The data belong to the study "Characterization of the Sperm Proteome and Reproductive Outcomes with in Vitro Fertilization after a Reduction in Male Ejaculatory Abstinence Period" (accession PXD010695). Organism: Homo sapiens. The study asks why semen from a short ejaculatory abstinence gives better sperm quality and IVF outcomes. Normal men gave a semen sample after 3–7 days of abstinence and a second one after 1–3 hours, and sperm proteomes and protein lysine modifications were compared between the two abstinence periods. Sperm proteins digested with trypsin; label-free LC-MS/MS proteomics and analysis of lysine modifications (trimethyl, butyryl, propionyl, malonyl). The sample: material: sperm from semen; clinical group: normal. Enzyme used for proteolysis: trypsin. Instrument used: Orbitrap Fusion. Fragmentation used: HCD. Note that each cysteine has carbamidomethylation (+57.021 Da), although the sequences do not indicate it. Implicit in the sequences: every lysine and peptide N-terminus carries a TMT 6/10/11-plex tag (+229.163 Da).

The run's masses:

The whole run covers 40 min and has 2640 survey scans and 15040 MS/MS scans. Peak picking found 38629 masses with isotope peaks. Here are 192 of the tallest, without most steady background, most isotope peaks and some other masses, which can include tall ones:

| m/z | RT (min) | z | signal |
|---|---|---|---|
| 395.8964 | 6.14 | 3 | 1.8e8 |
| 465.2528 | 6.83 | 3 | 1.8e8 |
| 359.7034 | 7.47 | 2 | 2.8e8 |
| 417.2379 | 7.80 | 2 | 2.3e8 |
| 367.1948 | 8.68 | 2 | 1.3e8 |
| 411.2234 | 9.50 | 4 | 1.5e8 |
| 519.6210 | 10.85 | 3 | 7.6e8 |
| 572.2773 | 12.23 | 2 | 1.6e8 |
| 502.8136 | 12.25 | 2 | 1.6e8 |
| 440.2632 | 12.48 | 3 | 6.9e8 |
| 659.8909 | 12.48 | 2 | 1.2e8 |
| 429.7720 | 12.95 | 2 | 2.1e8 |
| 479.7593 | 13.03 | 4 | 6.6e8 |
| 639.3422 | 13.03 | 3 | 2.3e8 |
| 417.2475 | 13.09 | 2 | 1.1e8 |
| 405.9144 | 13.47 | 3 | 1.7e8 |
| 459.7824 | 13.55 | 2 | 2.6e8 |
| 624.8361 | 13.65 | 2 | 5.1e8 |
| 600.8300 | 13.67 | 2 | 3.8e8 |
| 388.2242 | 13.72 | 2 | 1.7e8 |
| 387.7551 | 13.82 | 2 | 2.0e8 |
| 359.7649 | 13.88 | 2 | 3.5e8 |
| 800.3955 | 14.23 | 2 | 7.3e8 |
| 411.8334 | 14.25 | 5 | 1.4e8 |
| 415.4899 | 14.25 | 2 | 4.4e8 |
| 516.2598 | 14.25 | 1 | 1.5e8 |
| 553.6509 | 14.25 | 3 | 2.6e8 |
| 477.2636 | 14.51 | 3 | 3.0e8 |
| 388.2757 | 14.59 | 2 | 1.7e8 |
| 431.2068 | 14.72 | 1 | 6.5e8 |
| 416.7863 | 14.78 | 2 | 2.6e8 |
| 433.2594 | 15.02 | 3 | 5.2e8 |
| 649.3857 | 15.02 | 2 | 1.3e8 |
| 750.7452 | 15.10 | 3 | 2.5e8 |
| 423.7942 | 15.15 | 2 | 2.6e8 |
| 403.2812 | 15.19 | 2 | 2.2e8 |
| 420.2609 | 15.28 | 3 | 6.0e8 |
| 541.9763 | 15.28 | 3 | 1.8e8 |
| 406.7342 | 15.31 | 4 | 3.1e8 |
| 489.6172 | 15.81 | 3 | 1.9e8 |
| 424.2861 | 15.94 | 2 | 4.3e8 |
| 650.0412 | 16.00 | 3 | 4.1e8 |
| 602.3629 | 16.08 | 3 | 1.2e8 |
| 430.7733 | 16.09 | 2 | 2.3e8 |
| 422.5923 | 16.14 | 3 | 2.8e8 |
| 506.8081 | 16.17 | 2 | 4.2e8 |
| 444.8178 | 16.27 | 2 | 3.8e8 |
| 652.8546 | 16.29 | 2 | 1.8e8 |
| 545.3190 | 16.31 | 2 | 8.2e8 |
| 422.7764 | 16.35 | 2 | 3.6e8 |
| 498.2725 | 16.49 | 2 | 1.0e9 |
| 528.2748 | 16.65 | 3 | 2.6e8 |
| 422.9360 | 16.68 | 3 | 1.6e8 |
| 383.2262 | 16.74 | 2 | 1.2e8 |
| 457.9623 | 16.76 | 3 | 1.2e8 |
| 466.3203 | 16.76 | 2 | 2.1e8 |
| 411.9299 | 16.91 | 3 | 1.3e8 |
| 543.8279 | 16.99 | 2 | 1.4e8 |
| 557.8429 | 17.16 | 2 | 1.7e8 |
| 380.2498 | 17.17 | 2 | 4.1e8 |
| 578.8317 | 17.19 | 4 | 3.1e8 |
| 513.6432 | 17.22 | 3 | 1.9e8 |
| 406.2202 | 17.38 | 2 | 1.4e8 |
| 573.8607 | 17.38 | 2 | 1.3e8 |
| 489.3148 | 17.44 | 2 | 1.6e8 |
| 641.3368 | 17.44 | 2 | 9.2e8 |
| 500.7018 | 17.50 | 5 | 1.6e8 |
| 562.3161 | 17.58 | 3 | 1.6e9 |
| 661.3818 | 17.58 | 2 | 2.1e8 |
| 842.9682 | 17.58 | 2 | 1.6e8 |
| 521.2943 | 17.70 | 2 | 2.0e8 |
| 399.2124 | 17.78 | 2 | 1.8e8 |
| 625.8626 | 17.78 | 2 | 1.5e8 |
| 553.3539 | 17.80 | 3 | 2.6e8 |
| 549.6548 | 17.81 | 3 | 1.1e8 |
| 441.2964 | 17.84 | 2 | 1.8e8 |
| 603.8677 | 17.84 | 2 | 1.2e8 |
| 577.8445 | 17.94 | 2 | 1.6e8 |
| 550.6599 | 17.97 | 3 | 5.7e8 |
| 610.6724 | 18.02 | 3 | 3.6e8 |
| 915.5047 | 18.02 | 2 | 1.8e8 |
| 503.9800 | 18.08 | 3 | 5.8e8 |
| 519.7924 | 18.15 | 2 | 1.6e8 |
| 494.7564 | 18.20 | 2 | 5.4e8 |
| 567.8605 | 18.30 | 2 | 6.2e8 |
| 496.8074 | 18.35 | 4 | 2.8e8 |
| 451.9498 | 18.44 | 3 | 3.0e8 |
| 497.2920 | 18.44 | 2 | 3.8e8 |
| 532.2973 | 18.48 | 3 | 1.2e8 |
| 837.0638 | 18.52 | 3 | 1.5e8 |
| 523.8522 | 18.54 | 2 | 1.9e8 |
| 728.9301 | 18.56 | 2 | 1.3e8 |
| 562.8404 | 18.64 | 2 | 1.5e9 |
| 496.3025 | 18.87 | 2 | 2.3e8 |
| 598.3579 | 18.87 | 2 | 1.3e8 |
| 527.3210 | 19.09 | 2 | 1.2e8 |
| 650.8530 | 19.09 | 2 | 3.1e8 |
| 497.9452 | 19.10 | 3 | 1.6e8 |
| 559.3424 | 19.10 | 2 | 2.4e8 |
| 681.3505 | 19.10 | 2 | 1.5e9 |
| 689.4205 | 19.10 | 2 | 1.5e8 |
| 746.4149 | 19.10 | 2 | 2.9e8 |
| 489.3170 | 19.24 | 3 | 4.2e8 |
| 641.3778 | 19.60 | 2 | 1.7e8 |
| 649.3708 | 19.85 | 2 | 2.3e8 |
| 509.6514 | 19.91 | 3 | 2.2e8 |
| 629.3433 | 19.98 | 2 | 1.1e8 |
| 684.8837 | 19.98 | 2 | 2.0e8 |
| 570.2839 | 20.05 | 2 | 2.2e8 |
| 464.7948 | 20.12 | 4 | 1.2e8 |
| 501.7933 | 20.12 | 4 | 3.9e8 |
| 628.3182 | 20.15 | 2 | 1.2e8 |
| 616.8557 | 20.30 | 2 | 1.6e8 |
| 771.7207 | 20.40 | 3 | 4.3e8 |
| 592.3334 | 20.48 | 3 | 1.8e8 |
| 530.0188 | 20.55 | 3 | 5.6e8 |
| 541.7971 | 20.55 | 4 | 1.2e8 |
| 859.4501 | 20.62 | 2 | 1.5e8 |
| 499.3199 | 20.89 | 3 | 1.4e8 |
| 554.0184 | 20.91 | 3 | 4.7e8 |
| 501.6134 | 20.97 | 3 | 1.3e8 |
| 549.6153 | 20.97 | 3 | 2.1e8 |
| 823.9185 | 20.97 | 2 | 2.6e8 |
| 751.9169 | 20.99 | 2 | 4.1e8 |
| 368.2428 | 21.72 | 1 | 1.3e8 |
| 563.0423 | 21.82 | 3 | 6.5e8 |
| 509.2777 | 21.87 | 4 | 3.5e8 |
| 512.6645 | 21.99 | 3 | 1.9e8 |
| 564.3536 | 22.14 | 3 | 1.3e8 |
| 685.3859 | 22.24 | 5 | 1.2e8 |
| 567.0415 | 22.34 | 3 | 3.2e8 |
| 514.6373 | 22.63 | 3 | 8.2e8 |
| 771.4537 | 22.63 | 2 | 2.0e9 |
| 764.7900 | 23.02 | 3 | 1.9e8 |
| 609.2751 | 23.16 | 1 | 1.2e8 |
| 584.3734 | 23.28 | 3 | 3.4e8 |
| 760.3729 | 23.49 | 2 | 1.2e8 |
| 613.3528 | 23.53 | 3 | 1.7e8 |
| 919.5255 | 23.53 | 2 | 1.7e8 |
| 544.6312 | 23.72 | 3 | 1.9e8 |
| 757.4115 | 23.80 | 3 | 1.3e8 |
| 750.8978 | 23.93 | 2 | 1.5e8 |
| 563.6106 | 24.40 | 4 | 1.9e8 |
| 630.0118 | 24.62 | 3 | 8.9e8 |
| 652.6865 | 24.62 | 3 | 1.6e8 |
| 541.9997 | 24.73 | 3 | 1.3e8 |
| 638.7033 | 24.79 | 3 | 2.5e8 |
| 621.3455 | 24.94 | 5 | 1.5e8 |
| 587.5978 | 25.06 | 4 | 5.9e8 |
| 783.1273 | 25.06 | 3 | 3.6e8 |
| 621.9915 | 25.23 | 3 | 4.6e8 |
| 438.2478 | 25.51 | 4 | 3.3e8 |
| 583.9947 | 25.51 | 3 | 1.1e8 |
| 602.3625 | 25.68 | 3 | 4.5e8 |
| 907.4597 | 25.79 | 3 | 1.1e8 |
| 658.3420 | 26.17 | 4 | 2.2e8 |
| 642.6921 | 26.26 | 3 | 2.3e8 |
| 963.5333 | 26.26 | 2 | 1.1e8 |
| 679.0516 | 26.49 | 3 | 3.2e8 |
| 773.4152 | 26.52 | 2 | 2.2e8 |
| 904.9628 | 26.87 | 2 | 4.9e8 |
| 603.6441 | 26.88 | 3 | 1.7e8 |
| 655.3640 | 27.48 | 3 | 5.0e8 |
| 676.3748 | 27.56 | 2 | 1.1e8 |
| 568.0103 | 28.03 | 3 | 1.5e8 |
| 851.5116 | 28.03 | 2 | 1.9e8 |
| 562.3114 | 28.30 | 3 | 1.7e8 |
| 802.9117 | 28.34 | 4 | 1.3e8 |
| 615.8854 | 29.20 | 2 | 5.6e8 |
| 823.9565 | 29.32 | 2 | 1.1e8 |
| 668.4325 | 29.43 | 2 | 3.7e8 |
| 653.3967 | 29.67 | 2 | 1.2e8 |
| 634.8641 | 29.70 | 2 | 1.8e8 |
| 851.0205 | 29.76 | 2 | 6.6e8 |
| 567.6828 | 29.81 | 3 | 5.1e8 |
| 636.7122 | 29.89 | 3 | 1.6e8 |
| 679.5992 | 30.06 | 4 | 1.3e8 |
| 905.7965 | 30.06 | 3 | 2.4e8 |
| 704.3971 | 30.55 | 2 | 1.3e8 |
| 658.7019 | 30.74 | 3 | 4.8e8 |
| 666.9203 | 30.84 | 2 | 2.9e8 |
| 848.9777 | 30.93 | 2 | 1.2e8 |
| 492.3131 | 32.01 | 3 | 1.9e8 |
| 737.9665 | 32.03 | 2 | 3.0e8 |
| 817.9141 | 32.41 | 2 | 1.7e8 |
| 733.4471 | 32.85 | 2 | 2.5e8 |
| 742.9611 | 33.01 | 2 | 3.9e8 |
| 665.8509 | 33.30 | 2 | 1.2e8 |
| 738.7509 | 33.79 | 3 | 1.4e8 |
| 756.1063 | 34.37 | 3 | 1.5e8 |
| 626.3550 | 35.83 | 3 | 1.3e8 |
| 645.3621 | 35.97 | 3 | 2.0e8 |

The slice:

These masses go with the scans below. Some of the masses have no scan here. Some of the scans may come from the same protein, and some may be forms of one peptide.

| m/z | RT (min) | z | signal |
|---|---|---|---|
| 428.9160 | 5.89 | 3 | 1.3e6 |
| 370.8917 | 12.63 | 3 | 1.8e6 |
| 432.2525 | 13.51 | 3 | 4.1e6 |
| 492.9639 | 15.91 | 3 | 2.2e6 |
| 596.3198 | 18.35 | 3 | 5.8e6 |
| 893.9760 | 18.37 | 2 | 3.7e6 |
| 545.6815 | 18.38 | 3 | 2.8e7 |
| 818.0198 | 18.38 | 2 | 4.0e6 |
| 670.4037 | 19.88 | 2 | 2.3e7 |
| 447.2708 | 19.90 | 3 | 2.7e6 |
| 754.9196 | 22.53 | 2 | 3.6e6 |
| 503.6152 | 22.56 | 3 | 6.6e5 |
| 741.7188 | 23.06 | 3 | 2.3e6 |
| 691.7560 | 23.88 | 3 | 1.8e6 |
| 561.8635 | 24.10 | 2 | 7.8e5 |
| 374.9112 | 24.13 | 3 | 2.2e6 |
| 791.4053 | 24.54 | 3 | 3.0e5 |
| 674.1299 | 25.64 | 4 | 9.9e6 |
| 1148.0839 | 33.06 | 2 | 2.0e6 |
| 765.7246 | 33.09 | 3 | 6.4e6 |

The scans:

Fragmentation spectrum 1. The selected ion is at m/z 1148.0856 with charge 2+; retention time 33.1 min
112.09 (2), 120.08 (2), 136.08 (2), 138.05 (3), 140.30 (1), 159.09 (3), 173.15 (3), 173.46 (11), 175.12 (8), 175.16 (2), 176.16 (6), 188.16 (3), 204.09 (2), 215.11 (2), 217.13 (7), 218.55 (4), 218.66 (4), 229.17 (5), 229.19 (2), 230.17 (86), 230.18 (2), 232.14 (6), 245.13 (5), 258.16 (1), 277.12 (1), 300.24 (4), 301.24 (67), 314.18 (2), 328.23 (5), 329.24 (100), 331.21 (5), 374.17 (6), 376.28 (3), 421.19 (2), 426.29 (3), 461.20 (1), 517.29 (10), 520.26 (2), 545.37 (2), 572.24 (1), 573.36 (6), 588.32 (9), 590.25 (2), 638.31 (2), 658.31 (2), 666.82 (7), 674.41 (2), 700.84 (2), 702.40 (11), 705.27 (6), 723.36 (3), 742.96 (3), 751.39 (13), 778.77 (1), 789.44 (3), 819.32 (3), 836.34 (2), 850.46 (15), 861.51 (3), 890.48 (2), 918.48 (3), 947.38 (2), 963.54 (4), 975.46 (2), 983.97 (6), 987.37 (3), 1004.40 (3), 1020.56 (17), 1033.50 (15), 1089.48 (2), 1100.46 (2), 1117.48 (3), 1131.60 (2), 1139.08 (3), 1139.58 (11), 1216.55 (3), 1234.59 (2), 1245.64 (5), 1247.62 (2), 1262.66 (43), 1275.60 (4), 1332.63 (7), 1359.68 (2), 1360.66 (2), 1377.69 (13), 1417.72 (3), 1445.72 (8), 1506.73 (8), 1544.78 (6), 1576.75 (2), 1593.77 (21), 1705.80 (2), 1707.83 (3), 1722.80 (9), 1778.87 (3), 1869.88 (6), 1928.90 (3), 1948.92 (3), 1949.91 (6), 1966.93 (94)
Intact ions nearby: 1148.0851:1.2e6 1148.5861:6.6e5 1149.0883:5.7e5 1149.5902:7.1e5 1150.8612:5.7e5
Shortlist:
1. VPFESEDNQGIVYAWVGR - 99%
Identified fragments: 175.12 (y1) | 232.14 (y2) | 331.21 (y3) | 517.29 (y4) | 588.32 (y5) | 751.39 (y6) | 850.46 (y7) | 963.54 (y8) | 1020.56 (y9) | 1262.66 (y11) | 1377.69 (y12) | 1506.73 (y13) | 1593.77 (y14) | 1722.80 (y15) | 1869.88 (y16) | 1966.93 (y17) | 983.97 (y17²⁺) | 329.24 (b1) | 426.29 (b2) | 573.36 (b3) | 702.40 (b4) | 789.44 (b5) | 918.48 (b6) | 1033.50 (b7) | 1275.60 (b9) | 1332.63 (b10) | 1445.72 (b11) | 1544.78 (b12) | 1707.83 (b13) | 1778.87 (b14) | 215.11 (y2-NH3) | 314.18 (y3-NH3) | 1131.60 (y10-NH3) | 1245.64 (y11-NH3) | 1359.68 (y12-H2O) | 1360.66 (y12-NH3) | 1576.75 (y14-NH3) | 1948.92 (y17-H2O) | 1949.91 (y17-NH3) | 975.46 (y17-NH3²⁺) | 301.24 (a1) | 545.37 (a3) | 674.41 (a4) | 890.48 (a6) | 1247.62 (a9) | 1417.72 (a11) | 1139.08 (precursor-H2O²⁺) | 1139.58 (precursor-NH3²⁺) | 217.13 (int. PF-CO) | 245.13 (int. PF) | 277.12 (int. FE) | 374.17 (int. PFE) | 421.19 (int. YAW) | 461.20 (int. PFES) | 520.26 (int. VYAW) | 590.25 (int. PFESE) | 705.27 (int. PFESED) | 112.09 (imm. R-NH3) | 120.08 (imm. F) | 136.08 (imm. Y) | 159.09 (imm. W) | 230.17 (intact tag)

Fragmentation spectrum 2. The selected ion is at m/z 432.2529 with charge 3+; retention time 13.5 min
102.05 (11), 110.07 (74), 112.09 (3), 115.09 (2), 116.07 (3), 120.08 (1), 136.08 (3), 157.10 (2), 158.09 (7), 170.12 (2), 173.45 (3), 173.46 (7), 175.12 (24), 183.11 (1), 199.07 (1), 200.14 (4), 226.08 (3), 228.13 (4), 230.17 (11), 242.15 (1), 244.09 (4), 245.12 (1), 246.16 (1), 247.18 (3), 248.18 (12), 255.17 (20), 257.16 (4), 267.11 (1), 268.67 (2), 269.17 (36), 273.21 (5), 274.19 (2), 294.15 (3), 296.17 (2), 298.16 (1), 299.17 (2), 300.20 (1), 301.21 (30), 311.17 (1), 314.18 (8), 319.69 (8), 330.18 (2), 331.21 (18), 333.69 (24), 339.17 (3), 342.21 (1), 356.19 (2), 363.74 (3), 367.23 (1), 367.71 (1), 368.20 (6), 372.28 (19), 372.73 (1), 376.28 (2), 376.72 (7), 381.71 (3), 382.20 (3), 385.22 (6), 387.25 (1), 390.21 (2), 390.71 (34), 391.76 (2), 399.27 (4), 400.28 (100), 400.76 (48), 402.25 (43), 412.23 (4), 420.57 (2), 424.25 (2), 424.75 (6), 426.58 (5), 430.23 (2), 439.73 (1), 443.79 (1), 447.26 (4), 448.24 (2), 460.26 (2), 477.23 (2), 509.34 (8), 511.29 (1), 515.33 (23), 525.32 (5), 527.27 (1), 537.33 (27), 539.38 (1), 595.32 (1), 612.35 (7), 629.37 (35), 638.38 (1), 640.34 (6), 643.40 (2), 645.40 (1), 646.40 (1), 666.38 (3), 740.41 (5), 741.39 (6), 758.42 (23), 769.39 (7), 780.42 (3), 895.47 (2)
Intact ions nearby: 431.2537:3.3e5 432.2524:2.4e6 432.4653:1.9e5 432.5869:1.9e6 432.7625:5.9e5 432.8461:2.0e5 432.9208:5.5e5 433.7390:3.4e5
Shortlist:
1. AVHENLAGVR - 99%
Identified fragments: 175.12 (y1) | 274.19 (y2) | 331.21 (y3) | 402.25 (y4) | 515.33 (y5) | 629.37 (y6) | 758.42 (y7) | 895.47 (y8) | 448.24 (y8²⁺) | 301.21 (b1) | 400.28 (b2) | 537.33 (b3) | 269.17 (b3²⁺) | 666.38 (b4) | 333.69 (b4²⁺) | 780.42 (b5) | 390.71 (b5²⁺) | 447.26 (b6²⁺) | 511.29 (b8²⁺) | 158.09 (y1-NH3) | 257.16 (y2-NH3) | 314.18 (y3-NH3) | 385.22 (y4-NH3) | 612.35 (y6-NH3) | 740.41 (y7-H2O) | 741.39 (y7-NH3) | 439.73 (y8-NH3²⁺) | 381.71 (b5-H2O²⁺) | 382.20 (b5-NH3²⁺) | 273.21 (a1) | 372.28 (a2) | 509.34 (a3) | 638.38 (a4) | 426.58 (precursor-NH3³⁺) | 157.10 (int. GV) | 200.14 (int. NL-CO) | 226.08 (int. EN-H2O) | 228.13 (int. NL) | 242.15 (int. LAG) | 244.09 (int. EN) | 267.11 (int. HE) | 299.17 (int. NLA) | 356.19 (int. NLAG) | 102.05 (imm. E) | 110.07 (imm. H) | 112.09 (imm. R-NH3) | 230.17 (intact tag)

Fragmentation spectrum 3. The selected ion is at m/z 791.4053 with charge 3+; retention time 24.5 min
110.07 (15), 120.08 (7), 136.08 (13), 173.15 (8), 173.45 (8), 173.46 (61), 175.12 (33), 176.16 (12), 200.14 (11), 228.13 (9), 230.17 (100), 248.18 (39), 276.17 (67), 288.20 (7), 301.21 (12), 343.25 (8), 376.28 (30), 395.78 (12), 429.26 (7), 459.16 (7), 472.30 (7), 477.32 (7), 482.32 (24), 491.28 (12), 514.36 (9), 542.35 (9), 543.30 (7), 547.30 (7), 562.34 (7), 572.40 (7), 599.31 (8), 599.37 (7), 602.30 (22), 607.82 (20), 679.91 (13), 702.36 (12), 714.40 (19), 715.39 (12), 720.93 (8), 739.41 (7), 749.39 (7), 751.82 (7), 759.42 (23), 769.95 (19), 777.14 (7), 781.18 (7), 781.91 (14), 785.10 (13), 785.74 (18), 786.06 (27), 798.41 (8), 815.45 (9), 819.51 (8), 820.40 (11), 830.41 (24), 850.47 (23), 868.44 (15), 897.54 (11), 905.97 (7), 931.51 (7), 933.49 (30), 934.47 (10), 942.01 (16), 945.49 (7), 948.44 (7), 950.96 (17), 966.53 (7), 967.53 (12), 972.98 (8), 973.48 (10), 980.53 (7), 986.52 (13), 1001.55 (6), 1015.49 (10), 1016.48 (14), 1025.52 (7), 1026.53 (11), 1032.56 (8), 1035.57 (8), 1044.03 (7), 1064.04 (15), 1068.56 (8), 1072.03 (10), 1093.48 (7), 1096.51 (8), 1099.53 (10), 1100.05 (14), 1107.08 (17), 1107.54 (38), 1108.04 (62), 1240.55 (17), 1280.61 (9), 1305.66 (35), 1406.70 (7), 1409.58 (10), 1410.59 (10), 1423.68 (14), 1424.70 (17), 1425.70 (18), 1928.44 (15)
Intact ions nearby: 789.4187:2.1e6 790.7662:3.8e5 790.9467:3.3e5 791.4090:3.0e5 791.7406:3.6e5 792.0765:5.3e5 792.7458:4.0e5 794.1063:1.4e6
Shortlist:
1. LEGWCCQMDKETK - 90%
Identified fragments: 376.28 (y1) | 477.32 (y2) | 482.32 (y4²⁺) | 749.39 (y8²⁺) | 950.96 (y11²⁺) | 343.25 (b1) | 472.30 (b2) | 715.39 (b4) | 1409.58 (b9) | 948.44 (b11²⁺) | 820.40 (y9-H2O²⁺) | 230.17 (intact tag) | 1410.59 (b9 iso1)

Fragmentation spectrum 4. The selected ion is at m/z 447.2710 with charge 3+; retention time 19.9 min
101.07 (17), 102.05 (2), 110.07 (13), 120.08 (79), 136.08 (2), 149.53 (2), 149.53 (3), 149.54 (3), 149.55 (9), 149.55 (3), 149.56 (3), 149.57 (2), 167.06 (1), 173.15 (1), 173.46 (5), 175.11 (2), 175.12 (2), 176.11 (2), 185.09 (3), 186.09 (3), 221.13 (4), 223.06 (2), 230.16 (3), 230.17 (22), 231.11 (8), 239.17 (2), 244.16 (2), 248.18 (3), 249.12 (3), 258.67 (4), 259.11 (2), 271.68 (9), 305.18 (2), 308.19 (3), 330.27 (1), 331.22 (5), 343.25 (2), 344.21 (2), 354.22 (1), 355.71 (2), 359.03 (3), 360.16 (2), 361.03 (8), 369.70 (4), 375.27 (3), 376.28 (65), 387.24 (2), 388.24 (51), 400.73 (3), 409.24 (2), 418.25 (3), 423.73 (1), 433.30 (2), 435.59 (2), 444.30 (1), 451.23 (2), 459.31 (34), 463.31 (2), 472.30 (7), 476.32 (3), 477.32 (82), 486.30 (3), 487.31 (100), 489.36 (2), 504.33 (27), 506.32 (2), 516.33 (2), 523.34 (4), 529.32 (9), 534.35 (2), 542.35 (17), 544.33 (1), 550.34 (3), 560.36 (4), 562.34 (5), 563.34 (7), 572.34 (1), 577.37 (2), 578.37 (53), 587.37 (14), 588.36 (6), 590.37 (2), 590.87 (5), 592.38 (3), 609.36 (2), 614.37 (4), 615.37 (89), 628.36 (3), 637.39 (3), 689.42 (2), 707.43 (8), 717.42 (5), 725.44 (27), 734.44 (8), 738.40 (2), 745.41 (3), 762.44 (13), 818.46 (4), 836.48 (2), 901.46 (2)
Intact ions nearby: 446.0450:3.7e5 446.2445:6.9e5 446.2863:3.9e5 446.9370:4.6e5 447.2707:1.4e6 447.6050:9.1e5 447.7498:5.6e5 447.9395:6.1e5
Shortlist:
1. TGVQFTTK - 99%
Identified fragments: 376.28 (y1) | 477.32 (y2) | 239.17 (y2²⁺) | 578.37 (y3) | 725.44 (y4) | 331.22 (b1) | 388.24 (b2) | 487.31 (b3) | 615.37 (b4) | 762.44 (b5) | 230.16 (y2-H2O²⁺) | 560.36 (y3-H2O) | 707.43 (y4-H2O) | 354.22 (y4-H2O²⁺) | 836.48 (y5-NH3) | 418.25 (y5-H2O²⁺) | 745.41 (b5-NH3) | 459.31 (a3) | 587.37 (a4) | 734.44 (a5) | 221.13 (int. FT-CO) | 231.11 (int. FT-H2O) | 249.12 (int. FT) | 101.07 (imm. Q) | 120.08 (imm. F) | 230.17 (intact tag)

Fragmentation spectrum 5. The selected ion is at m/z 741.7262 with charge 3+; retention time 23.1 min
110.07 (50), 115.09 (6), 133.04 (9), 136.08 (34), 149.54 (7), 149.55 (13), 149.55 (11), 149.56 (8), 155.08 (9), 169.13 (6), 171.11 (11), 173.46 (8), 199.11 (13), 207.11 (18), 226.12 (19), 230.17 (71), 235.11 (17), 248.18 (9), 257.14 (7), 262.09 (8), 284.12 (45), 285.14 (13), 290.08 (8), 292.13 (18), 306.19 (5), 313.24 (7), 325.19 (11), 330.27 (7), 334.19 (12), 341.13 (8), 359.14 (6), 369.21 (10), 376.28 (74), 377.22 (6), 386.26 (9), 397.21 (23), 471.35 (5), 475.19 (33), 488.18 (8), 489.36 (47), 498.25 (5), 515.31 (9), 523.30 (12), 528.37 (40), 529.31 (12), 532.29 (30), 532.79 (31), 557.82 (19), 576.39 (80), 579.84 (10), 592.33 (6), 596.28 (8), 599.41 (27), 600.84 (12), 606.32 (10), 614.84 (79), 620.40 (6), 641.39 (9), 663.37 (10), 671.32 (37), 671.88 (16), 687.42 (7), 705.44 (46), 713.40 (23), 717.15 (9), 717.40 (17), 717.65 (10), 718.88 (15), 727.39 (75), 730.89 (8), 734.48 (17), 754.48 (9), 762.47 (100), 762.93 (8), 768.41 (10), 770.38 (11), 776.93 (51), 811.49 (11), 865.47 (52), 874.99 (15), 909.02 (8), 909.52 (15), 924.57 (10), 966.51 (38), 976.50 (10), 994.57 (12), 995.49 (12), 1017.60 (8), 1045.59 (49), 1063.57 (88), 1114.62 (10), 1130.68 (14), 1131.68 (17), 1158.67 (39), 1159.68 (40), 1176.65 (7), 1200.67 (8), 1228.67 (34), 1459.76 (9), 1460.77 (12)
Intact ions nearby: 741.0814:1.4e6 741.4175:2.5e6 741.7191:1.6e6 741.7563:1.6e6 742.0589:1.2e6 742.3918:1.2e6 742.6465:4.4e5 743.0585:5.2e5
Shortlist:
1. RVVIACEGNPQVPVHFDG - 90%
Identified fragments: 475.19 (y4) | 671.32 (y6) | 770.38 (y7) | 995.49 (y9) | 498.25 (y9²⁺) | 529.31 (b7²⁺) | 1114.62 (b8) | 557.82 (b8²⁺) | 1228.67 (b9) | 614.84 (b9²⁺) | 663.37 (b10²⁺) | 727.39 (b11²⁺) | 776.93 (b12²⁺) | 874.99 (b14²⁺) | 606.32 (b9-NH3²⁺) | 718.88 (b11-NH3²⁺) | 768.41 (b12-NH3²⁺) | 1200.67 (a9) | 325.19 (int. PQV) | 334.19 (int. PVH) | 596.28 (int. PVHFD) | 110.07 (imm. H) | 133.04 (imm. C(cam)) | 230.17 (intact tag)

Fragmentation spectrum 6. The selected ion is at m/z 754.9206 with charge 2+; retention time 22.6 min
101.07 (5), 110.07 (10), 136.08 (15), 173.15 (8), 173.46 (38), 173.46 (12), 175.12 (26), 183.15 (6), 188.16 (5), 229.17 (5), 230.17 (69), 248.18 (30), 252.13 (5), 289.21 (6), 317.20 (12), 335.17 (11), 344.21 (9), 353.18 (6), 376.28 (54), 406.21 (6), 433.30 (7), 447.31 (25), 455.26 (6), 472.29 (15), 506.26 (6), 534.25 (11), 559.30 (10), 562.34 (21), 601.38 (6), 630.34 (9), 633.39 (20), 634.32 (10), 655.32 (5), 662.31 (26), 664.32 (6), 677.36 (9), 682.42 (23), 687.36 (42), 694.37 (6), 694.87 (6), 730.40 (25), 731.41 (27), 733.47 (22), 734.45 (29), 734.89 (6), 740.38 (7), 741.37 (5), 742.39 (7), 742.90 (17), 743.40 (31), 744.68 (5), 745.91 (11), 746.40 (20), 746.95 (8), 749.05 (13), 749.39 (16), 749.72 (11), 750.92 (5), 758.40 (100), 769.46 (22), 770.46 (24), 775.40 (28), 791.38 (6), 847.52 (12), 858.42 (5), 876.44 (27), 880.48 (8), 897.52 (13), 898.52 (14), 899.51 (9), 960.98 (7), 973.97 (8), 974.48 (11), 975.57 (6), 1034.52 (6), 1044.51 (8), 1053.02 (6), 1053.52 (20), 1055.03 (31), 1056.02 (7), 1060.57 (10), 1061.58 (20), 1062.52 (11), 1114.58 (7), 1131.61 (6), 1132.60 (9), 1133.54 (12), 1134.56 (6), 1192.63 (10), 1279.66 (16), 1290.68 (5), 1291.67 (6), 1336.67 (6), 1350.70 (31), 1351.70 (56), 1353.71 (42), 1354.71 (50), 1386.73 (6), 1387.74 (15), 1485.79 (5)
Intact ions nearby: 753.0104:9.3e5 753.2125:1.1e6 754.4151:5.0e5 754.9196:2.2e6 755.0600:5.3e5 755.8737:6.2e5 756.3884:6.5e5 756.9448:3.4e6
Shortlist:
1. SGCQITWAK - 99%
Identified fragments: 376.28 (y1) | 447.31 (y2) | 633.39 (y3) | 847.52 (y5) | 975.57 (y6) | 1192.63 (y8) | 317.20 (b1) | 534.25 (b3) | 662.31 (b4) | 775.40 (b5) | 876.44 (b6) | 1062.52 (b7) | 1044.51 (b7-H2O) | 289.21 (a1) | 506.26 (a3) | 634.32 (a4) | 745.91 (precursor-H2O²⁺) | 746.40 (precursor-NH3²⁺) | 101.07 (imm. Q) | 230.17 (intact tag)

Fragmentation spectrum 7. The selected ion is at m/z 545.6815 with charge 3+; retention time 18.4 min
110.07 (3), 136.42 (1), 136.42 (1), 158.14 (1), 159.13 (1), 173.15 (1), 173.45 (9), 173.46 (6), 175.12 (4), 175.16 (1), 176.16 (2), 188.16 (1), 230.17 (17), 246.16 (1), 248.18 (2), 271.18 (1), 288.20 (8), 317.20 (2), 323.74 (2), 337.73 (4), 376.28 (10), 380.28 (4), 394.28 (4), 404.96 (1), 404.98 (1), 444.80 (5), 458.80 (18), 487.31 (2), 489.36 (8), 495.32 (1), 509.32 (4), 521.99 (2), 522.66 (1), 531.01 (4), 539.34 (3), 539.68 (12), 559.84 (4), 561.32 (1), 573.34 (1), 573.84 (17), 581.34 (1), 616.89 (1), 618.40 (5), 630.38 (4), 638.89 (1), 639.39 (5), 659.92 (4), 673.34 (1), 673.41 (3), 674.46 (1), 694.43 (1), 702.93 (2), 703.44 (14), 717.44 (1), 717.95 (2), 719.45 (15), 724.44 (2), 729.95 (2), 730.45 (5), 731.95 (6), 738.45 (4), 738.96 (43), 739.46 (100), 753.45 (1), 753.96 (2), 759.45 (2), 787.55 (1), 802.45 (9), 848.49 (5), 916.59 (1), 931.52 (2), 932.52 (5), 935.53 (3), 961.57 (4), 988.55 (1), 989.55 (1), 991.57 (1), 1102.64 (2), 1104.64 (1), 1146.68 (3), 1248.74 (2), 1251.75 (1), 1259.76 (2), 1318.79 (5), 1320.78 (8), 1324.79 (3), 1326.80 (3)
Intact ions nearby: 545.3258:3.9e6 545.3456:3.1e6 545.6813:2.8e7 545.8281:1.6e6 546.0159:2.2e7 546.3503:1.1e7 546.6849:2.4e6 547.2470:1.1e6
Shortlist:
1. SKIETEIK - 99%
Identified fragments: 376.28 (y1) | 489.36 (y2) | 618.40 (y3) | 719.45 (y4) | 848.49 (y5) | 961.57 (y6) | 659.92 (y7²⁺) | 317.20 (b1) | 674.46 (b2) | 337.73 (b2²⁺) | 787.55 (b3) | 394.28 (b3²⁺) | 916.59 (b4) | 458.80 (b4²⁺) | 509.32 (b5²⁺) | 1146.68 (b6) | 573.84 (b6²⁺) | 1259.76 (b7) | 630.38 (b7²⁺) | 539.68 (precursor-H2O³⁺) | 230.17 (intact tag)

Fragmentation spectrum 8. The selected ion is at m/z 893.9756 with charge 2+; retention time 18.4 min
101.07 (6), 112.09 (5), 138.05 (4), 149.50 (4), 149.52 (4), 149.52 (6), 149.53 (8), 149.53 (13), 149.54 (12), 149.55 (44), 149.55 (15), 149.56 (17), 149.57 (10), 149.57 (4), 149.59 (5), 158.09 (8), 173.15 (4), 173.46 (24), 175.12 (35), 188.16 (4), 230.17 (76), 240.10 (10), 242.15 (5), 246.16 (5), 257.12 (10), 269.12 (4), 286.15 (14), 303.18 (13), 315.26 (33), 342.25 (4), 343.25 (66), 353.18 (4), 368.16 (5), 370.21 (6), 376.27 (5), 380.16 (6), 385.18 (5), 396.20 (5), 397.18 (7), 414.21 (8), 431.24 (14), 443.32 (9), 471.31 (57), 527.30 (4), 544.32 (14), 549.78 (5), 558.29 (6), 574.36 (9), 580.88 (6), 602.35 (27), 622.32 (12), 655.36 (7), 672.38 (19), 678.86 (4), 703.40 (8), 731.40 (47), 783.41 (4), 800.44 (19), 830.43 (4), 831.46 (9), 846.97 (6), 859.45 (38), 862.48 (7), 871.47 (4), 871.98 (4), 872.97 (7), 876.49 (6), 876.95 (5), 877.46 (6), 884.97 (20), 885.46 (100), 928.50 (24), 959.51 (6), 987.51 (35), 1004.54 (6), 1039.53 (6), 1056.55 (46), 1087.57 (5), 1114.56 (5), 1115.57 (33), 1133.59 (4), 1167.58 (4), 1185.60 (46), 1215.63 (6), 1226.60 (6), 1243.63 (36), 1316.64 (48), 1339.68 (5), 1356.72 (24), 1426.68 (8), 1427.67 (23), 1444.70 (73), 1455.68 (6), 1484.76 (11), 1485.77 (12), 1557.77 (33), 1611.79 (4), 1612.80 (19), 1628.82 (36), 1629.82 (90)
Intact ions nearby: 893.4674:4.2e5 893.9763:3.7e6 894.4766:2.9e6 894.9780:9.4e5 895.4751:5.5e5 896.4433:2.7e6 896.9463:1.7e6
Shortlist:
1. LQMEQQQQLQQR - 99%
Identified fragments: 175.12 (y1) | 303.18 (y2) | 431.24 (y3) | 544.32 (y4) | 672.38 (y5) | 800.44 (y6) | 928.50 (y7) | 1056.55 (y8) | 1185.60 (y9) | 1316.64 (y10) | 1444.70 (y11) | 343.25 (b1) | 471.31 (b2) | 602.35 (b3) | 731.40 (b4) | 859.45 (b5) | 987.51 (b6) | 1115.57 (b7) | 1243.63 (b8) | 1356.72 (b9) | 1484.76 (b10) | 158.09 (y1-NH3) | 286.15 (y2-NH3) | 414.21 (y3-NH3) | 527.30 (y4-NH3) | 655.36 (y5-NH3) | 783.41 (y6-NH3) | 1039.53 (y8-NH3) | 1167.58 (y9-H2O) | 1426.68 (y11-H2O) | 1427.67 (y11-NH3) | 1226.60 (b8-NH3) | 1339.68 (b9-NH3) | 315.26 (a1) | 443.32 (a2) | 574.36 (a3) | 703.40 (a4) | 831.46 (a5) | 959.51 (a6) | 1087.57 (a7) | 1215.63 (a8) | 884.97 (precursor-H2O²⁺) | 885.46 (precursor-NH3²⁺) | 242.15 (int. QL) | 257.12 (int. QQ) | 370.21 (int. QQL) | 385.18 (int. QQQ) | 101.07 (imm. Q) | 112.09 (imm. R-NH3) | 230.17 (intact tag) | 1485.77 (b10 iso1)

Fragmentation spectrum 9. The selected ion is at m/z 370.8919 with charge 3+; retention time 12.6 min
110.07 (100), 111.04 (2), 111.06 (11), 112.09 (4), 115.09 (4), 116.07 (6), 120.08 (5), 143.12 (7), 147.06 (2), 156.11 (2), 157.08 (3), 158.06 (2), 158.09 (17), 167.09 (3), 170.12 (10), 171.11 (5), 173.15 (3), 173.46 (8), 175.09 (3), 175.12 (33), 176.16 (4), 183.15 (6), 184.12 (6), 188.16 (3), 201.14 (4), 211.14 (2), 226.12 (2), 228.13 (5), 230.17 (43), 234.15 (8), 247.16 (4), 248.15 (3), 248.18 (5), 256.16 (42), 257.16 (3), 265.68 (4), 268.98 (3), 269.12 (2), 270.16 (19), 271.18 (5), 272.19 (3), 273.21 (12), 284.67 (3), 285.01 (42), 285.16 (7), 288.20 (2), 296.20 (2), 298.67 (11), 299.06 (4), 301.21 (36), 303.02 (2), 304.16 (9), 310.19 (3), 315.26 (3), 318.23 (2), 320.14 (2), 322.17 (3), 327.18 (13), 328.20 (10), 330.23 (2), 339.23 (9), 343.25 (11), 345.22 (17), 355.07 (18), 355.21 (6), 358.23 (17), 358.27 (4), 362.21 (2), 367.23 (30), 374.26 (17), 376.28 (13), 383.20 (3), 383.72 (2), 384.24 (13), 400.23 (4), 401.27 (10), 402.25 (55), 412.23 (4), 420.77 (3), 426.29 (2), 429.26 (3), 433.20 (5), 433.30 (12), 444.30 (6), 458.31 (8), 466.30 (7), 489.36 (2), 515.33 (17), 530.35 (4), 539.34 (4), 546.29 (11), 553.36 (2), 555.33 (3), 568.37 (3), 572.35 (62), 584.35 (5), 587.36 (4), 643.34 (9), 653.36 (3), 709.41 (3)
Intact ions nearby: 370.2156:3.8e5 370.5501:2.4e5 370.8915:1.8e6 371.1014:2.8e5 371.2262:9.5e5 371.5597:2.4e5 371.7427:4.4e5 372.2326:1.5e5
Shortlist:
1. ATHGGLGLR - 99%
Identified fragments: 175.12 (y1) | 288.20 (y2) | 345.22 (y3) | 458.31 (y4) | 515.33 (y5) | 572.35 (y6) | 709.41 (y7) | 355.21 (y7²⁺) | 301.21 (b1) | 402.25 (b2) | 270.16 (b3²⁺) | 298.67 (b4²⁺) | 653.36 (b5) | 327.18 (b5²⁺) | 383.72 (b6²⁺) | 412.23 (b7²⁺) | 158.09 (y1-NH3) | 271.18 (y2-NH3) | 328.20 (y3-NH3) | 555.33 (y6-NH3) | 384.24 (b2-H2O) | 273.21 (a1) | 374.26 (a2) | 143.12 (int. GL-CO) | 171.11 (int. GL) | 228.13 (int. GGL) | 285.16 (int. GGLG) | 110.07 (imm. H) | 112.09 (imm. R-NH3) | 230.17 (intact tag)

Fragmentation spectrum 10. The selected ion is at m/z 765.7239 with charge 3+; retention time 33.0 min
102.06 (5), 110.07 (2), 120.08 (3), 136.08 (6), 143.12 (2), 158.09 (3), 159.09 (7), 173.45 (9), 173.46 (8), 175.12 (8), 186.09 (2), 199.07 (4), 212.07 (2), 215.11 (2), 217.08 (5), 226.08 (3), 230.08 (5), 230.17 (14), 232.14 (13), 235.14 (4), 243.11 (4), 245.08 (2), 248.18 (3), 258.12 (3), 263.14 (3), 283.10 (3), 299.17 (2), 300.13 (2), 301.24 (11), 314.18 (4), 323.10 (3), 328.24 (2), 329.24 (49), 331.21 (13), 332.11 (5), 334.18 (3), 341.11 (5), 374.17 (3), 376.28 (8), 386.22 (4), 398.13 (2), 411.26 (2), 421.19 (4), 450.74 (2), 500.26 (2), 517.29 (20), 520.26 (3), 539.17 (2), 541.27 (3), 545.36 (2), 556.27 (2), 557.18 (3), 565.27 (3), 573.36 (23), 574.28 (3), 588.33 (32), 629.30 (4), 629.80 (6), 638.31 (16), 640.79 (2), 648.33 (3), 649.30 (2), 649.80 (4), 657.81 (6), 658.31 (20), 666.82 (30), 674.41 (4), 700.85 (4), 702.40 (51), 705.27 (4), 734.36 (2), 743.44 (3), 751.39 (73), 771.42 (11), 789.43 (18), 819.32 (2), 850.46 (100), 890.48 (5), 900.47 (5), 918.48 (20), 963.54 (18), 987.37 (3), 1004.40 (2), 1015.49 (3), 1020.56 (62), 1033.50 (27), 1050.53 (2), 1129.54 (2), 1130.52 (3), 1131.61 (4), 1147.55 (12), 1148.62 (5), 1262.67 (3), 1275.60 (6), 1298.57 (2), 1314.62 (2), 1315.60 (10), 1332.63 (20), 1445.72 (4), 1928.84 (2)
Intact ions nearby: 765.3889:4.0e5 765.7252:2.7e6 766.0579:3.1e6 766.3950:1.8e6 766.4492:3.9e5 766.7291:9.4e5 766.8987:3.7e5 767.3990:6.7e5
The same neutral mass as scan 1, at another charge and at about the same time. Recurring here: scan 1's y3, y4, y5, y6, y7, y8, y9 and y11.
Shortlist:
1. VPFESEDNQGIVYAWVGR - 99%
Identified fragments: 175.12 (y1) | 232.14 (y2) | 331.21 (y3) | 517.29 (y4) | 588.33 (y5) | 751.39 (y6) | 850.46 (y7) | 963.54 (y8) | 1020.56 (y9) | 1148.62 (y10) | 1262.67 (y11) | 329.24 (b1) | 573.36 (b3) | 702.40 (b4) | 789.43 (b5) | 918.48 (b6) | 1033.50 (b7) | 1147.55 (b8) | 1275.60 (b9) | 1332.63 (b10) | 1445.72 (b11) | 158.09 (y1-NH3) | 215.11 (y2-NH3) | 314.18 (y3-NH3) | 500.26 (y4-NH3) | 734.36 (y6-NH3) | 771.42 (b5-H2O) | 900.47 (b6-H2O) | 1015.49 (b7-H2O) | 1129.54 (b8-H2O) | 1130.52 (b8-NH3) | 1314.62 (b10-H2O) | 1315.60 (b10-NH3) | 301.24 (a1) | 545.36 (a3) | 674.41 (a4) | 890.48 (a6) | 186.09 (int. QG) | 199.07 (int. ES-H2O) | 217.08 (int. ES) | 230.08 (int. DN) | 235.14 (int. VY-CO) | 243.11 (int. NQ) | 245.08 (int. ED) | 258.12 (int. AW) | 263.14 (int. VY) | 299.17 (int. QGI) | 300.13 (int. NQG) | 332.11 (int. SED) | 334.18 (int. VYA) | 374.17 (int. PFE) | 421.19 (int. YAW) | 520.26 (int. VYAW) | 705.27 (int. PFESED) | 102.06 (imm. E) | 120.08 (imm. F) | 136.08 (imm. Y) | 159.09 (imm. W) | 230.17 (intact tag)

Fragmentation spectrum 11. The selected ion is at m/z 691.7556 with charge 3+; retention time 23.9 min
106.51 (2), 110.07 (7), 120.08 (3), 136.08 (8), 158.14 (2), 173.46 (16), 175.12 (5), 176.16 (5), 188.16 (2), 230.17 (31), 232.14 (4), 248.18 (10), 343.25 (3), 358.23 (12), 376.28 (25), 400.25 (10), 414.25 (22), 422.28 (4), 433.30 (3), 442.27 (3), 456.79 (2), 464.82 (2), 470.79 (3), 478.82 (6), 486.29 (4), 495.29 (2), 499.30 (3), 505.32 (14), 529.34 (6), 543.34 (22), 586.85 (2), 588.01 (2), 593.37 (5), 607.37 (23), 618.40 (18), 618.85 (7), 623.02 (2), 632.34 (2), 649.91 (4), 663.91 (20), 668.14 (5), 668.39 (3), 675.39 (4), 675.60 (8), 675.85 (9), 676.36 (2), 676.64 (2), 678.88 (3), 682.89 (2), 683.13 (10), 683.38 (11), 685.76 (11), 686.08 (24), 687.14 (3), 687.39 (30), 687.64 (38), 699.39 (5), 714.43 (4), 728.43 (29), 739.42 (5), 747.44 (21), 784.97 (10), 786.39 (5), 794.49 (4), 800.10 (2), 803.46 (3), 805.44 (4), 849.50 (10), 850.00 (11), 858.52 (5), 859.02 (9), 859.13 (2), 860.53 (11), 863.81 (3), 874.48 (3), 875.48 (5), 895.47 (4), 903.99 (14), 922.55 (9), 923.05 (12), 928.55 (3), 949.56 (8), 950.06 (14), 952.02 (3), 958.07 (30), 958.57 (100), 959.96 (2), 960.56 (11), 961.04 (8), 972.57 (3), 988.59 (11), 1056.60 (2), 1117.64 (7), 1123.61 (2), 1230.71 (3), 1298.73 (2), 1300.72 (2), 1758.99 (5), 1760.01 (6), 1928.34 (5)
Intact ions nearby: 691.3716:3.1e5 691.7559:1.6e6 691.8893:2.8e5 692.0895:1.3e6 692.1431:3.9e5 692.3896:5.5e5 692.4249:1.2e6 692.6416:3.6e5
Shortlist:
1. QQKLEQLELEK - 99%
Identified fragments: 376.28 (y1) | 505.32 (y2) | 618.40 (y3) | 747.44 (y4) | 860.53 (y5) | 988.59 (y6) | 1117.64 (y7) | 1230.71 (y8) | 794.49 (y9²⁺) | 858.52 (y10²⁺) | 358.23 (b1) | 486.29 (b2) | 422.28 (b3²⁺) | 478.82 (b4²⁺) | 543.34 (b5²⁺) | 607.37 (b6²⁺) | 663.91 (b7²⁺) | 728.43 (b8²⁺) | 784.97 (b9²⁺) | 849.50 (b10²⁺) | 850.00 (y10-NH3²⁺) | 685.76 (precursor-H2O³⁺) | 686.08 (precursor-NH3³⁺) | 230.17 (intact tag) | 859.02 (y10²⁺ iso1)

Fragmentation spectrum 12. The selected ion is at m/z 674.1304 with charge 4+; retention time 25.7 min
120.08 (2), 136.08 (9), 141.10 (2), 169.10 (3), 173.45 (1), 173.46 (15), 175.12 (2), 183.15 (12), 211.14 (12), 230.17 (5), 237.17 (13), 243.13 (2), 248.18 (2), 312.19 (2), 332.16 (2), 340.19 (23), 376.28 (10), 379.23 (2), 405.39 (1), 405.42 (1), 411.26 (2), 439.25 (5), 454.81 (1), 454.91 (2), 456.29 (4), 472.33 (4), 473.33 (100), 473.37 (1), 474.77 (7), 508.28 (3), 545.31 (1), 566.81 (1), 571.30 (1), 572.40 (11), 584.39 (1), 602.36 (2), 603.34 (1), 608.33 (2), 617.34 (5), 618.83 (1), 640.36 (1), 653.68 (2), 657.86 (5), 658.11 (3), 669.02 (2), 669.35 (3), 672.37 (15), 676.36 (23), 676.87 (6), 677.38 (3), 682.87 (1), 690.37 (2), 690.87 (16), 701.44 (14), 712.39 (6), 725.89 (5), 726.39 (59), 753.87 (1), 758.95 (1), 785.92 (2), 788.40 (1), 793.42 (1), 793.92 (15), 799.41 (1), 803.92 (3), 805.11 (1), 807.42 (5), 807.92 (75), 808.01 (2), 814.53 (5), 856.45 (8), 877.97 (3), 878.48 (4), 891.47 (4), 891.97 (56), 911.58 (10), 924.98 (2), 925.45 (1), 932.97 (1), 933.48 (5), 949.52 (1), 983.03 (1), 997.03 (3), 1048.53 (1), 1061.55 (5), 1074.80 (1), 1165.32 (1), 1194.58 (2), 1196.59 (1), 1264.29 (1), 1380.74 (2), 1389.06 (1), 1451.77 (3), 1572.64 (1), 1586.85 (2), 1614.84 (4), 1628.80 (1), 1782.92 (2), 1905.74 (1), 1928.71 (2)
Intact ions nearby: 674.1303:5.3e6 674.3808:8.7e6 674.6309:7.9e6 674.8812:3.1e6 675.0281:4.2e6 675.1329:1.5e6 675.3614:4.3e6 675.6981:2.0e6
Shortlist:
1. SNCKPSTFAYPAPLEVPK - 99%
Identified fragments: 376.28 (y1) | 473.33 (y2) | 237.17 (y2²⁺) | 572.40 (y3) | 701.44 (y4) | 814.53 (y5) | 911.58 (y6) | 456.29 (y6²⁺) | 474.77 (b4²⁺) | 566.81 (b6²⁺) | 617.34 (b7²⁺) | 1380.74 (b8) | 690.87 (b8²⁺) | 1451.77 (b9) | 726.39 (b9²⁺) | 1614.84 (b10) | 807.92 (b10²⁺) | 856.45 (b11²⁺) | 1782.92 (b12) | 891.97 (b12²⁺) | 997.03 (b14²⁺) | 1061.55 (b15²⁺) | 608.33 (b7-H2O²⁺) | 799.41 (b10-NH3²⁺) | 1586.85 (a10) | 141.10 (int. PA-CO) | 169.10 (int. PA) | 183.15 (int. PL-CO) | 211.14 (int. PL) | 243.13 (int. LE) | 332.16 (int. AYP) | 340.19 (int. PLE) | 379.23 (int. PAPL) | 439.25 (int. PLEV) | 508.28 (int. PAPLE) | 120.08 (imm. F) | 136.08 (imm. Y) | 230.17 (intact tag)

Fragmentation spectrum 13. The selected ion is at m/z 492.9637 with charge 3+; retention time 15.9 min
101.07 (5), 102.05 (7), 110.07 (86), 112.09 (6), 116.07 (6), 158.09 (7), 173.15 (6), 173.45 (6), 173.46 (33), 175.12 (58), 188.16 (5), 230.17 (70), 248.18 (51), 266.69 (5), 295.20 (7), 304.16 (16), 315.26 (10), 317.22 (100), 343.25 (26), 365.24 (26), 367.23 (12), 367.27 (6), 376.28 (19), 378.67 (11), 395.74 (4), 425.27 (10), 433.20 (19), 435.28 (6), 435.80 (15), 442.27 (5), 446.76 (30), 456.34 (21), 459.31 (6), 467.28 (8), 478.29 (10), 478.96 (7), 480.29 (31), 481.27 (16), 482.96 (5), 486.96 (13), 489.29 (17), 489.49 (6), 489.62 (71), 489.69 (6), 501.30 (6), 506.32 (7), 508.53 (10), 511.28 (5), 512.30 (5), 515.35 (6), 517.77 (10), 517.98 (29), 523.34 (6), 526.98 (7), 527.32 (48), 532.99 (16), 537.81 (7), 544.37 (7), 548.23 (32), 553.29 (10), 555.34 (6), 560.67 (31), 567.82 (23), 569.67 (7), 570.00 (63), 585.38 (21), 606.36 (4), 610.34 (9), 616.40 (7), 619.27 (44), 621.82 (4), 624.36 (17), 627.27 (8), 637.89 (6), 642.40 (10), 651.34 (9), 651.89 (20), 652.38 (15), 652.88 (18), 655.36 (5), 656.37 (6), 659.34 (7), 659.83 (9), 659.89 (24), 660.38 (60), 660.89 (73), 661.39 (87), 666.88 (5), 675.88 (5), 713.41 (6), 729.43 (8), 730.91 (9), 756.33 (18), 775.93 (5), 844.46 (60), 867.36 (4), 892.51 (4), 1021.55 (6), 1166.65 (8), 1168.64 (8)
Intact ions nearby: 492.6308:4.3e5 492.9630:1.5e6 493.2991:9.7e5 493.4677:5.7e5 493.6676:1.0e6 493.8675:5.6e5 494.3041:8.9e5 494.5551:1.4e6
Shortlist:
1. LIEGSDTKR - 99%
Identified fragments: 175.12 (y1) | 266.69 (y2²⁺) | 317.22 (y3²⁺) | 892.51 (y6) | 446.76 (y6²⁺) | 1021.55 (y7) | 511.28 (y7²⁺) | 567.82 (y8²⁺) | 343.25 (b1) | 456.34 (b2) | 585.38 (b3) | 642.40 (b4) | 729.43 (b5) | 844.46 (b6) | 651.89 (b8²⁺) | 158.09 (y1-NH3) | 515.35 (y2-NH3) | 616.40 (y3-NH3) | 315.26 (a1) | 486.96 (precursor-H2O³⁺) | 102.05 (imm. E) | 112.09 (imm. R-NH3) | 230.17 (intact tag)

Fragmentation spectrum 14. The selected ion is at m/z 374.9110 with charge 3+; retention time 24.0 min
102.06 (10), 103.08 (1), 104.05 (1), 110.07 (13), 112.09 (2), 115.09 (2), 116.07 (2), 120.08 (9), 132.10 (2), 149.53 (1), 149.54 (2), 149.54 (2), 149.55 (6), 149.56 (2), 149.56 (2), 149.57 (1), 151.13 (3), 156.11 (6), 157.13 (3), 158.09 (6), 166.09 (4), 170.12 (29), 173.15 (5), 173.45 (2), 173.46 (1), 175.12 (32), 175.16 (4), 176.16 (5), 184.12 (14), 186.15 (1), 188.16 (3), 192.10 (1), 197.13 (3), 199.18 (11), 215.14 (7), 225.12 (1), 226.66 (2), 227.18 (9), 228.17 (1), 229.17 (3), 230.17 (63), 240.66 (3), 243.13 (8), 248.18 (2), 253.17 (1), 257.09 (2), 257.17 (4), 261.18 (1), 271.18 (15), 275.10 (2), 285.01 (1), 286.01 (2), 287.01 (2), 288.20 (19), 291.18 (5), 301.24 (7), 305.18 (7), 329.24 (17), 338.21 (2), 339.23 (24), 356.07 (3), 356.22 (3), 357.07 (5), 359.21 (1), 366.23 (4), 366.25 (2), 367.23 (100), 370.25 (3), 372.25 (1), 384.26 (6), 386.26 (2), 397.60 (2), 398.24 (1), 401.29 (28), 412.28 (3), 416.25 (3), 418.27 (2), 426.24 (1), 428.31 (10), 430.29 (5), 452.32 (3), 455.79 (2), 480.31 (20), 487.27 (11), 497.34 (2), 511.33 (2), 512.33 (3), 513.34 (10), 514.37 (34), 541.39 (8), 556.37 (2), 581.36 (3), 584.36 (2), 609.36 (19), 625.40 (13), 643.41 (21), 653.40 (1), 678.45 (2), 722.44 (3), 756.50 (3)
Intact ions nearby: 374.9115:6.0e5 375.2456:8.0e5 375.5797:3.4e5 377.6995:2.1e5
Shortlist:
1. HLELLLR - 99%
Identified fragments: 175.12 (y1) | 288.20 (y2) | 401.29 (y3) | 514.37 (y4) | 643.41 (y5) | 756.50 (y6) | 367.23 (b1) | 184.12 (b1²⁺) | 480.31 (b2) | 240.66 (b2²⁺) | 609.36 (b3) | 305.18 (b3²⁺) | 722.44 (b4) | 418.27 (b5²⁺) | 158.09 (y1-NH3) | 271.18 (y2-NH3) | 384.26 (y3-NH3) | 497.34 (y4-NH3) | 625.40 (y5-H2O) | 339.23 (a1) | 452.32 (a2) | 581.36 (a3) | 199.18 (int. LL-CO) | 215.14 (int. LE-CO) | 225.12 (int. LE-H2O) | 227.18 (int. LL) | 243.13 (int. LE) | 338.21 (int. LEL-H2O) | 356.22 (int. LEL) | 102.06 (imm. E) | 110.07 (imm. H) | 112.09 (imm. R-NH3) | 230.17 (intact tag)

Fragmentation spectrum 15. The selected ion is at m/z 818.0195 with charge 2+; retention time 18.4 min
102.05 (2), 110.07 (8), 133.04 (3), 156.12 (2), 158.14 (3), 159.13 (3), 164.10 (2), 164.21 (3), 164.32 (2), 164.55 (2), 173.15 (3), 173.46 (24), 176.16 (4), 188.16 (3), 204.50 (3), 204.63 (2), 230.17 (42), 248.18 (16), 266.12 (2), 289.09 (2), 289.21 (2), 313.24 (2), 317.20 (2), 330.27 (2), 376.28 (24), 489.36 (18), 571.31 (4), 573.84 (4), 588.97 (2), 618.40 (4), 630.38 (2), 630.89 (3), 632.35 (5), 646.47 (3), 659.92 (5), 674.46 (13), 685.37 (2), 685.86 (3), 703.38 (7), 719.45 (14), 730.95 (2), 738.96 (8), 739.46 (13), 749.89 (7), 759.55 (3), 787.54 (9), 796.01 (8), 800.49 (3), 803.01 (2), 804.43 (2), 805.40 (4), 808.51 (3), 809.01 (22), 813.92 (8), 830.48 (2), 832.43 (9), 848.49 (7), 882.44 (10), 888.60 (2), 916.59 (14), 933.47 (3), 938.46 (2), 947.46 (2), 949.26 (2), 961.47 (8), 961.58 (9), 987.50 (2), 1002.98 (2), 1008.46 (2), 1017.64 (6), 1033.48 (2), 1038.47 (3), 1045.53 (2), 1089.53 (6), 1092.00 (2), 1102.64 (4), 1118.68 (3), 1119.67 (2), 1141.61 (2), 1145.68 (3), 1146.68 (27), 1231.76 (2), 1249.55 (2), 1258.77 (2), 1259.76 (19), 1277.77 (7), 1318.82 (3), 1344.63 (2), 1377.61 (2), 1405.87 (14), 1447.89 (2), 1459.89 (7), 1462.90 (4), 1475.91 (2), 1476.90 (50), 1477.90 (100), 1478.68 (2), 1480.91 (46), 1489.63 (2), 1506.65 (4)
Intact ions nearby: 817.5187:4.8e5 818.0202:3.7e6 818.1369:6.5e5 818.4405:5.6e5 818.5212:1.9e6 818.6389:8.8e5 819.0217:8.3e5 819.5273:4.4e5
The same neutral mass as scan 7, at another charge and at about the same time. Shared peaks include that scan's b7²⁺, y1, y2, y3, y4, y5, y6 and y7²⁺.
Shortlist:
1. SKIETEIK - 99%
Identified fragments: 376.28 (y1) | 489.36 (y2) | 618.40 (y3) | 719.45 (y4) | 848.49 (y5) | 961.58 (y6) | 1318.82 (y7) | 659.92 (y7²⁺) | 317.20 (b1) | 674.46 (b2) | 787.54 (b3) | 916.59 (b4) | 1017.64 (b5) | 1146.68 (b6) | 573.84 (b6²⁺) | 1259.76 (b7) | 630.38 (b7²⁺) | 830.48 (y5-H2O) | 289.21 (a1) | 646.47 (a2) | 759.55 (a3) | 888.60 (a4) | 1118.68 (a6) | 1231.76 (a7) | 809.01 (precursor-H2O²⁺) | 102.05 (imm. E) | 230.17 (intact tag)

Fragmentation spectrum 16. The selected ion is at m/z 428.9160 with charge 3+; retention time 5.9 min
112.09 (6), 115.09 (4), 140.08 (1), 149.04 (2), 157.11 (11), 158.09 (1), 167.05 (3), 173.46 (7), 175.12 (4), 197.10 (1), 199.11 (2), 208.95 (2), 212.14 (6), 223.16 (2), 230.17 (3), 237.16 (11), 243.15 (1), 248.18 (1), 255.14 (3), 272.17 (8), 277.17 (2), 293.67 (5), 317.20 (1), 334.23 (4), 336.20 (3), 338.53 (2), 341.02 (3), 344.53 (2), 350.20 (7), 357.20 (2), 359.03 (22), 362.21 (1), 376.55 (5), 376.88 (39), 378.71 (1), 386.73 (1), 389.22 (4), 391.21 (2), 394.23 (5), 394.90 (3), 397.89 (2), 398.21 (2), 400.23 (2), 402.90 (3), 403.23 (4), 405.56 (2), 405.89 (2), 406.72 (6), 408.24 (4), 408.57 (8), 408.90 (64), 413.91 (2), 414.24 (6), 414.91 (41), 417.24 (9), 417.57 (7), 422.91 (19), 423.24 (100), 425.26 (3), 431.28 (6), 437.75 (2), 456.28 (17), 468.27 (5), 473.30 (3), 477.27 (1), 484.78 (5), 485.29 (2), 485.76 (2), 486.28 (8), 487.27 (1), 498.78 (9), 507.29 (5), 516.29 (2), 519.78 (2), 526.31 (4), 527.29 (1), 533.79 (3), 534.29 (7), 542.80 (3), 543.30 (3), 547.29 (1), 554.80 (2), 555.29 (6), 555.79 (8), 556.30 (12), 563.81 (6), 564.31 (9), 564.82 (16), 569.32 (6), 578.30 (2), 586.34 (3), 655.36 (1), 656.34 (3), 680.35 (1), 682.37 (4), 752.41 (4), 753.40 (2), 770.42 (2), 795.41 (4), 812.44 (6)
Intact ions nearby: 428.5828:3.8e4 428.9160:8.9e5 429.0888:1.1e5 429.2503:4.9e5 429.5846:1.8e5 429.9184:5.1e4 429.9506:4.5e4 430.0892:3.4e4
Shortlist:
1. SRPETGRPR - 70%
Identified fragments: 175.12 (y1) | 272.17 (y2) | 243.15 (y4²⁺) | 586.34 (y5) | 293.67 (y5²⁺) | 812.44 (y7) | 406.72 (y7²⁺) | 484.78 (y8²⁺) | 317.20 (b1) | 473.30 (b2) | 237.16 (b2²⁺) | 350.20 (b4²⁺) | 507.29 (b7²⁺) | 157.11 (y1-H2O) | 158.09 (y1-NH3) | 255.14 (y2-NH3) | 468.27 (y4-NH3) | 569.32 (y5-NH3) | 795.41 (y7-NH3) | 398.21 (y7-NH3²⁺) | 456.28 (b2-NH3) | 277.17 (b3-NH3²⁺) | 682.37 (b4-NH3) | 498.78 (b7-NH3²⁺) | 422.91 (precursor-H2O³⁺) | 423.24 (precursor-NH3³⁺) | 112.09 (imm. R-NH3) | 230.17 (intact tag)

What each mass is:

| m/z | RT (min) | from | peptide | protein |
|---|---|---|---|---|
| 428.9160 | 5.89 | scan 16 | SRPETGRPR (uncertain) | - |
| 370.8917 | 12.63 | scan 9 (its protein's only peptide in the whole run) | ATHGGLGLR | NRP1 (rests on one peptide) |
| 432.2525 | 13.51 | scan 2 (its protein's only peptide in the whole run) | AVHENLAGVR | KIFC3 (rests on one peptide) |
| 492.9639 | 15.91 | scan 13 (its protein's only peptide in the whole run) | LIEGSDTKR | CCDC38 (rests on one peptide) |
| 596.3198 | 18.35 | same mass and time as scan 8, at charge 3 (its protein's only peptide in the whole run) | LQMEQQQQLQQR | TOMM22 (rests on one peptide) |
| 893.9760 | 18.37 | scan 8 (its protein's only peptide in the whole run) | LQMEQQQQLQQR | TOMM22 (rests on one peptide) |
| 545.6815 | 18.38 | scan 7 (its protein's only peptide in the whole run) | SKIETEIK | CACYBP (rests on one peptide) |
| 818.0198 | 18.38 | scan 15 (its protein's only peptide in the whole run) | SKIETEIK | CACYBP (rests on one peptide) |
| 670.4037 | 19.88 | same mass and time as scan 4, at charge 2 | TGVQFTTK | STAT3 |
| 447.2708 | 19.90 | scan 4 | TGVQFTTK | STAT3 |
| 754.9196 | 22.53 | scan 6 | SGCQITWAK | STAT3 |
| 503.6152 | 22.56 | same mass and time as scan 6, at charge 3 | SGCQITWAK | STAT3 |
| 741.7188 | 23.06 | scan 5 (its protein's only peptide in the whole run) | RVVIACEGNPQVPVHFDG | RNASE4 (rests on one peptide) |
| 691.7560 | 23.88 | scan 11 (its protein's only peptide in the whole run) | QQKLEQLELEK | FAM107B (rests on one peptide) |
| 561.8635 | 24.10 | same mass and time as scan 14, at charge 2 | HLELLLR | NLRX1 (or a close relative) |
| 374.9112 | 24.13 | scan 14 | HLELLLR | NLRX1 (or a close relative) |
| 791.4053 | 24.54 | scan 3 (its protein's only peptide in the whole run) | LEGWCCQMDKETK | DLGAP4 (rests on one peptide) |
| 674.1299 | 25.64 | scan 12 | SNCKPSTFAYPAPLEVPK | PSMD1 |
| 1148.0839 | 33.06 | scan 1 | VPFESEDNQGIVYAWVGR | FLII |
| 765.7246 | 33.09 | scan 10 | VPFESEDNQGIVYAWVGR | FLII |

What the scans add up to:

- Scans 4 and 6: 2 peptides of Signal transducer and activator of transcription 3 (STAT3, P40763). These scans cover residues 341-348 and 540-548 of its 770 residues.